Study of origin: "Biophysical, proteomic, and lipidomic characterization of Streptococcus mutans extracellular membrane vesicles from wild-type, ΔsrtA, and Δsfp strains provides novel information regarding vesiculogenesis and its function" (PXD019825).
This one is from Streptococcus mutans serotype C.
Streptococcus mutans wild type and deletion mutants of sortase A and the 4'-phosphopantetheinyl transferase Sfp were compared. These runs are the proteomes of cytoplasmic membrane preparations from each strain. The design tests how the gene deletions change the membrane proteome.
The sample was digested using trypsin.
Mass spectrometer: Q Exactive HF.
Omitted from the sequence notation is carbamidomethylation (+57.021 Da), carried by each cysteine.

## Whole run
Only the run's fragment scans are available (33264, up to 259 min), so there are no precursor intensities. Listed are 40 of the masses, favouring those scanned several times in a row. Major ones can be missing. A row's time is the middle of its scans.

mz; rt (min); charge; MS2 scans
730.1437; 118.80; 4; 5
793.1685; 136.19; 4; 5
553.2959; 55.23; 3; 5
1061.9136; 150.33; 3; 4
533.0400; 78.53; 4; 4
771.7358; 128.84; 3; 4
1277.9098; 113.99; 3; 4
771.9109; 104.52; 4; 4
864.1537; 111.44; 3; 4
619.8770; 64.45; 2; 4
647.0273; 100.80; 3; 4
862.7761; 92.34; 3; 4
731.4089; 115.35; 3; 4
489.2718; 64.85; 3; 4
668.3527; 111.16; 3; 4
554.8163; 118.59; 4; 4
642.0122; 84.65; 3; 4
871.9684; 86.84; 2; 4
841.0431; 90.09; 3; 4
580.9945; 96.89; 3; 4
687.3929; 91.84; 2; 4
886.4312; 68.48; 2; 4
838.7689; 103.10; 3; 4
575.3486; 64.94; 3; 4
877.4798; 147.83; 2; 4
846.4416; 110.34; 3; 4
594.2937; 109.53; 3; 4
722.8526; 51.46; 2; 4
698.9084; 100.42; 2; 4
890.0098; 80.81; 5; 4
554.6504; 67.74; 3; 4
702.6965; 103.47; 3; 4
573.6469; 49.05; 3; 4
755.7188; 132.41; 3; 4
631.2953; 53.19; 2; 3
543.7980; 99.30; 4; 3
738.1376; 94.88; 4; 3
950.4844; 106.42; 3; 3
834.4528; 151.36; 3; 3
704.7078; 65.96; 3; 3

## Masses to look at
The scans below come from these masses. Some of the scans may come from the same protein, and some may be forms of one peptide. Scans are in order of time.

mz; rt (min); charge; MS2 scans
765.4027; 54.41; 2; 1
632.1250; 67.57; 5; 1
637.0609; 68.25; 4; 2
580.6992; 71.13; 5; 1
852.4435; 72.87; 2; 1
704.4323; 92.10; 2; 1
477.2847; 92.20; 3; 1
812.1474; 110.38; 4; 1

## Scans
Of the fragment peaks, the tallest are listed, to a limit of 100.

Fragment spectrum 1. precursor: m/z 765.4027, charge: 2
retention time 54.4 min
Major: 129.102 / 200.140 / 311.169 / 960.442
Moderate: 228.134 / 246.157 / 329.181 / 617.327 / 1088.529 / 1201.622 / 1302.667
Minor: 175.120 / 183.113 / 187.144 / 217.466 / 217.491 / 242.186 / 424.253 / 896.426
Likeliest peptide: NITLKPMDIEEAR, very strong
Interpreted peaks:
960.442 → y8
311.169 → b3-H2O
200.140 → a2
228.134 → b2
1088.529 → y9
1302.667 → y11
617.327 → y5
329.181 → b3
246.157 → y2
1201.622 → y10
175.120 → y1
242.186 → LK internal
424.253 → b4-H2O

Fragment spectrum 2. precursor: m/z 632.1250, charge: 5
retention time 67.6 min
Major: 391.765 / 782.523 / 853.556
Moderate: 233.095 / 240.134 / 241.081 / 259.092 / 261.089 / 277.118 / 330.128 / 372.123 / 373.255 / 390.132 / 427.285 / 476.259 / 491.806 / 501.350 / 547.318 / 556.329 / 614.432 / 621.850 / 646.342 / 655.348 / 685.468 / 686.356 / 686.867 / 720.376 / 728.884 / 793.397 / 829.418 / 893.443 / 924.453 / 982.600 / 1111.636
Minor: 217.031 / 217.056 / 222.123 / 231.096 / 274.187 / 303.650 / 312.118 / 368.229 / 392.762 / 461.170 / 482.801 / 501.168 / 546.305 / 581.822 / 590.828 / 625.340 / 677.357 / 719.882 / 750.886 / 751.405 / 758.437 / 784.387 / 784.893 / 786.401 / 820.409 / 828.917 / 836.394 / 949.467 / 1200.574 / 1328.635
Likeliest peptide: EKKPAAHVFTAEFEAEEMEEAPAIKVVR, very strong
Interpreted peaks:
782.523 → y7
391.765 → y7++
853.556 → y8
982.600 → y9
655.348 → b12++
259.092 → EE internal
728.884 → b13++
261.089 → EM internal
240.134 → b2-H2O
556.329 → y10++
547.318 → y10-H2O++
621.850 → y11++
330.128 → EAE internal
491.806 → y9++
501.350 → y4
1111.636 → y10
720.376 → b13-NH3++
685.468 → y6
793.397 → b14++
427.285 → y8++
924.453 → y16++
614.432 → y5
241.081 → EE-H2O internal
277.118 → EF internal
646.342 → b12-H2O++
233.095 → EM-CO internal
390.132 → EEM internal
373.255 → y3
829.418 → b15++ isotope
372.123 → EEM-H2O internal
893.443 → b16++
686.356 → y12++
476.259 → PAAHV internal
828.917 → b15++
231.096 → EE-CO internal
784.893 → b14-NH3++
312.118 → EAE-H2O internal
590.828 → b11++
750.886 → y13++
368.229 → b3-H2O
949.467 → b17-NH3++
677.357 → y12-H2O++
820.409 → b15-NH3++
719.882 → b13-H2O++
786.401 → y14++
546.305 → b10-H2O++
1328.635 → b24++
482.801 → y9-H2O++
784.387 → b14-H2O++
581.822 → b11-H2O++
461.170 → AEEM internal
274.187 → y2

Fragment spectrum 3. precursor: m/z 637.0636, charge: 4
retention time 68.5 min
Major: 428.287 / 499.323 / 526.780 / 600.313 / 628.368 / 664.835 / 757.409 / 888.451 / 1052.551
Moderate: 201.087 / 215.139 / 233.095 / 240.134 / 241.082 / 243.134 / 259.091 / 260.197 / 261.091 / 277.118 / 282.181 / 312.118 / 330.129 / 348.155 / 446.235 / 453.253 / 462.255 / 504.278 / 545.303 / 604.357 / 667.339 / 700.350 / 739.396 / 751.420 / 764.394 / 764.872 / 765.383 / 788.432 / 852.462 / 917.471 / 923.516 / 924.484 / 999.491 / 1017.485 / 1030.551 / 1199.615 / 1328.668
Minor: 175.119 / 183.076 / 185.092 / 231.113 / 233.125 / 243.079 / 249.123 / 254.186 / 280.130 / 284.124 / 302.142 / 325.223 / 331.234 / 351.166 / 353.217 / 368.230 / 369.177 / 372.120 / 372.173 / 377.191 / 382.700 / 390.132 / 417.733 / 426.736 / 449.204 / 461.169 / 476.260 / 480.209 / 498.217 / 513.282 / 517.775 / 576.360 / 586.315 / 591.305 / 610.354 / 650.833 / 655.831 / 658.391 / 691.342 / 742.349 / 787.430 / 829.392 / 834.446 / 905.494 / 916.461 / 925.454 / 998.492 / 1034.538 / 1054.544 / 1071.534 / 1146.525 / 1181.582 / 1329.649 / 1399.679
Likeliest peptide: KPAAHVFTAEFEAEEMEEAPAIK, very strong
Interpreted peaks:
428.287 → y4
757.409 → y7
1052.551 → b10
628.368 → y6
526.780 → b10++
499.323 → y5
888.451 → y8
664.835 → b12++
600.313 → b11++
201.087 → AE internal
700.350 → b13++
241.082 → EE-H2O internal
259.091 → EE internal
260.197 → y2
277.118 → EF internal
1017.485 → y9
923.516 → b9
330.129 → EAE internal
604.357 → b6
1199.615 → b11
282.181 → PAI internal
348.155 → AEF internal
261.091 → EM internal
739.396 → y7-H2O
453.253 → b9-H2O++
764.872 → b14++
462.255 → b9++
852.462 → b8
999.491 → y9-H2O
751.420 → b7
1328.668 → b12
240.134 → PAA internal
312.118 → EAE-H2O internal
233.095 → EM-CO internal
390.132 → EEM internal
249.123 → FT internal
372.120 → EEM-H2O internal
829.392 → b15++
655.831 → b12-H2O++
610.354 → y6-H2O
691.342 → b13-H2O++
353.217 → APAI internal
591.305 → b11-H2O++
331.234 → y3
231.113 → FT-H2O internal
243.079 → EM-H2O internal
417.733 → b8-H2O++
1399.679 → b13
1034.538 → b10-H2O
476.260 → PAAHV internal
1146.525 → y10
368.230 → b4
426.736 → b8++
449.204 → FTAE internal
183.076 → AE-H2O internal
461.169 → AEEM internal
369.177 → EAPA internal
517.775 → b10-H2O++
905.494 → b9-H2O
834.446 → b8-H2O
377.191 → PAAH internal
576.360 → a6

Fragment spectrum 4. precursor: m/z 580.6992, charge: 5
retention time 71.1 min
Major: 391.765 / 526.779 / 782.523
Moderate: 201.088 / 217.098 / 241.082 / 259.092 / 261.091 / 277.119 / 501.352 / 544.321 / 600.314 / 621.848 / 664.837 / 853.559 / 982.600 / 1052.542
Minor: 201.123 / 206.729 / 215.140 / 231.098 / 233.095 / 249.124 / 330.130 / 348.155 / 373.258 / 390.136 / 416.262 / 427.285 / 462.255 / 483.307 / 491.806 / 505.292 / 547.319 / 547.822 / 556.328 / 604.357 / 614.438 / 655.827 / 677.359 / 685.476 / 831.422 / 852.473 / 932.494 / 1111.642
Compared with scan 2, this peptide measures about 257.13 Da lighter. Recurring here: that scan's y7++, y8, y8++, y9, y9++, y10, y10++ and y11++. Shifted by that mass, divided by the ion's charge: scan 2's b11++ to 462.255 (b9++ here), b12++ to 526.779 (b10++ here), b13++ to 600.314 (b11++ here), b14++ to 664.837 (b12++ here).
Likeliest peptide: KPAAHVFTAEFEAEEMEEAPAIKVVR, very strong
Interpreted peaks:
782.523 → y7
391.765 → y7++
526.779 → b10++
1052.542 → b10
600.314 → b11++
853.559 → y8
261.091 → EM internal
201.088 → AE internal
501.352 → y4
277.119 → EF internal
259.092 → EE internal
664.837 → b12++
982.600 → y9
241.082 → EE-H2O internal
621.848 → y11++
427.285 → y8++
556.328 → y10++
685.476 → y6
491.806 → y9++
330.130 → EAE internal
547.822 → y10-NH3++
233.095 → EM-CO internal
852.473 → b8
348.155 → AEF internal
604.357 → b6
249.124 → FT internal
547.319 → y10-H2O++
655.827 → b12-H2O++
677.359 → y12-H2O++
373.258 → y3
462.255 → b9++
1111.642 → y10
390.136 → EEM internal
614.438 → y5
505.292 → b5
231.098 → EE-CO internal

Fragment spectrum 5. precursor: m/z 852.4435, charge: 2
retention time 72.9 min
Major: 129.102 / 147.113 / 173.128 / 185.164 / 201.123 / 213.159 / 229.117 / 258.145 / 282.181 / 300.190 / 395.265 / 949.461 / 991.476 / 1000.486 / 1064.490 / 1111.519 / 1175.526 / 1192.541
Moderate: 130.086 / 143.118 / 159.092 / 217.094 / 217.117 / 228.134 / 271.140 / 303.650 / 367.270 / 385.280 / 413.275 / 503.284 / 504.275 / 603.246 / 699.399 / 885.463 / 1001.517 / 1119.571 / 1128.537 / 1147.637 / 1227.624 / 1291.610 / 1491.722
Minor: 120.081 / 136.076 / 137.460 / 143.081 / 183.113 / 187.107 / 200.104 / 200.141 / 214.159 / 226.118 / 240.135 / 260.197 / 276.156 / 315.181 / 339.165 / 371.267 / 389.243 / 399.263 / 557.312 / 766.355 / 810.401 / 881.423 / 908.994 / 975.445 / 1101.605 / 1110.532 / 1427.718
Likeliest peptide: EVLGWKPQFDDIEK, strong
Interpreted peaks:
991.476 → y8
129.102 → y1-H2O
201.123 → a2
229.117 → b2
258.145 → y2-H2O
147.113 → y1
130.086 → y1-NH3
159.092 → imm W
603.246 → PQFDD internal
1119.571 → y9
504.275 → y4
766.355 → y6
389.243 → y3
120.081 → imm F
276.156 → y2

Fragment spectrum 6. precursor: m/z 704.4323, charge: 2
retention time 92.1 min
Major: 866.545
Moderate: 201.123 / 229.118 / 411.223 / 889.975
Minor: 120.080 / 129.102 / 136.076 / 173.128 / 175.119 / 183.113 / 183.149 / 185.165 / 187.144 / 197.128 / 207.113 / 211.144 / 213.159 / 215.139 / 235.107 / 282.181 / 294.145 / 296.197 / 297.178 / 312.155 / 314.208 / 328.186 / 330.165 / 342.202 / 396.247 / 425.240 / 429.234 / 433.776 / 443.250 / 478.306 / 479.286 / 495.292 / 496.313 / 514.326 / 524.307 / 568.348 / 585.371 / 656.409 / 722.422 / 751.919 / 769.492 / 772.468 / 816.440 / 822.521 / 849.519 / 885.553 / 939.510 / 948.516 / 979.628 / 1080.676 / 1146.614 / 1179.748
Likeliest peptide: VEVTIPLAPVTLR, very strong
Interpreted peaks:
866.545 → y8
229.118 → b2
411.223 → b4-H2O
201.123 → a2
1080.676 → y10
312.155 → EVT-H2O internal
429.234 → b4
979.628 → y9
328.186 → b3
585.371 → y5
296.197 → VTI-H2O internal
175.119 → y1
656.409 → y6
443.250 → EVTI internal
1179.748 → y11
524.307 → b5-H2O
849.519 → y8-NH3
769.492 → y7
282.181 → PLA internal
330.165 → EVT internal
568.348 → y5-NH3
215.139 → TI internal
211.144 → IP internal
433.776 → y8++
314.208 → VTI internal
187.144 → TI-CO internal
197.128 → PV internal
183.149 → IP-CO internal

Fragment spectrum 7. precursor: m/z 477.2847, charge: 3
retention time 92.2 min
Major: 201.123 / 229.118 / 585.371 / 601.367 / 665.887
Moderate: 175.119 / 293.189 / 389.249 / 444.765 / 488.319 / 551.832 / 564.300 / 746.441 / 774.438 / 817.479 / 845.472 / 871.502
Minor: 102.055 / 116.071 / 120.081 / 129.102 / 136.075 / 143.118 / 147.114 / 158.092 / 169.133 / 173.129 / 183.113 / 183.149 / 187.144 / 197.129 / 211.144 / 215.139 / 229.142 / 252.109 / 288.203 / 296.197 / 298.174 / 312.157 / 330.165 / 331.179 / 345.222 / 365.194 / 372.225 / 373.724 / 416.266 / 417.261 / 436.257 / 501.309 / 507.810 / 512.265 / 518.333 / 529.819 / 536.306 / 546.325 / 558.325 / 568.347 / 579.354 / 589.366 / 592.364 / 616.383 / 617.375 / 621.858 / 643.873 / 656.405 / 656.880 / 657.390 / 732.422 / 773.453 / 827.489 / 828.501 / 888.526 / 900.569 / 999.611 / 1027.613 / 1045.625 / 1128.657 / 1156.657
Likeliest peptide: not identified

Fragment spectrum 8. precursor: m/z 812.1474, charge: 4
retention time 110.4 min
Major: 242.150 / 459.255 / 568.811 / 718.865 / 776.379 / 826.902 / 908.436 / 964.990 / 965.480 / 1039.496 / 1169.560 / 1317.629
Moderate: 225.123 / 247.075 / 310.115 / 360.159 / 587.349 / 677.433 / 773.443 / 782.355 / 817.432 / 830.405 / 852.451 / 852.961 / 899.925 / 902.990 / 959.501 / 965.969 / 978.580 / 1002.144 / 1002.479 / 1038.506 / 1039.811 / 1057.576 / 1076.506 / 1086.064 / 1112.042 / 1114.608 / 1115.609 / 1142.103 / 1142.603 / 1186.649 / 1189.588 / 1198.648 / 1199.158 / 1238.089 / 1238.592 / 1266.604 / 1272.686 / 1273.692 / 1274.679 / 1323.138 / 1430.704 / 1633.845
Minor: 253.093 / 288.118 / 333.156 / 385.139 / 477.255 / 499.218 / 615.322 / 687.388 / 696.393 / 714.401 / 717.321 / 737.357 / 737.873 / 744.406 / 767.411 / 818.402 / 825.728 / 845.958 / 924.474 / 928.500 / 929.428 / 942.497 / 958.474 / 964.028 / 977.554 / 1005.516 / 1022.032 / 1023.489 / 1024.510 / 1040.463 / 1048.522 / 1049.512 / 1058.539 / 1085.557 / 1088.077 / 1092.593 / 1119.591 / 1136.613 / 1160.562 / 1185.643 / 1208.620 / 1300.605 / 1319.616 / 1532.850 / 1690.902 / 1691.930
Likeliest peptide: LQMDLLGHDFFIYTDANDNTTNVLYRR, very strong
Interpreted peaks:
908.436 → y15++
718.865 → y12++
826.902 → y14++
242.150 → b2
568.811 → y9++
1169.560 → y19++
1317.629 → b11
776.379 → y13++
1112.042 → y18++
1266.604 → y21++
1038.506 → y17++
1002.479 → y25+++ isotope
225.123 → b2-NH3
1238.592 → y20++ isotope
360.159 → MDL internal
247.075 → MD internal
899.925 → y15-NH3++
1430.704 → b12
310.115 → GHD internal
1238.089 → y20++
1002.144 → y25+++
1323.138 → y22++
1136.613 → y9
288.118 → TDA internal
253.093 → HD internal
825.728 → y20+++
1300.605 → b11-NH3
1023.489 → b9
958.474 → y24+++
1119.591 → y9-NH3
1160.562 → y19-H2O++
477.255 → y3-NH3

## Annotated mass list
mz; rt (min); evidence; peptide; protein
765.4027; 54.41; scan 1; NITLKPMDIEEAR; raiA
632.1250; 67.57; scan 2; EKKPAAHVFTAEFEAEEMEEAPAIKVVR; raiA
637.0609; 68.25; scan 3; KPAAHVFTAEFEAEEMEEAPAIK; raiA
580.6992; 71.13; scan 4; KPAAHVFTAEFEAEEMEEAPAIKVVR; raiA
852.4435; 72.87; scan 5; EVLGWKPQFDDIEK; galE
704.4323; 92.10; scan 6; VEVTIPLAPVTLR; raiA
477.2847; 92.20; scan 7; unknown; -
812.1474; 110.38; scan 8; LQMDLLGHDFFIYTDANDNTTNVLYRR; raiA

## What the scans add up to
- Scans 1, 2, 3, 4, 6 and 8: 6 peptides of Ribosome hibernation promoting factor (raiA, A0AAX1K1E3). These scans cover residues 54-66, 102-129 and 132-171 of its 182 residues.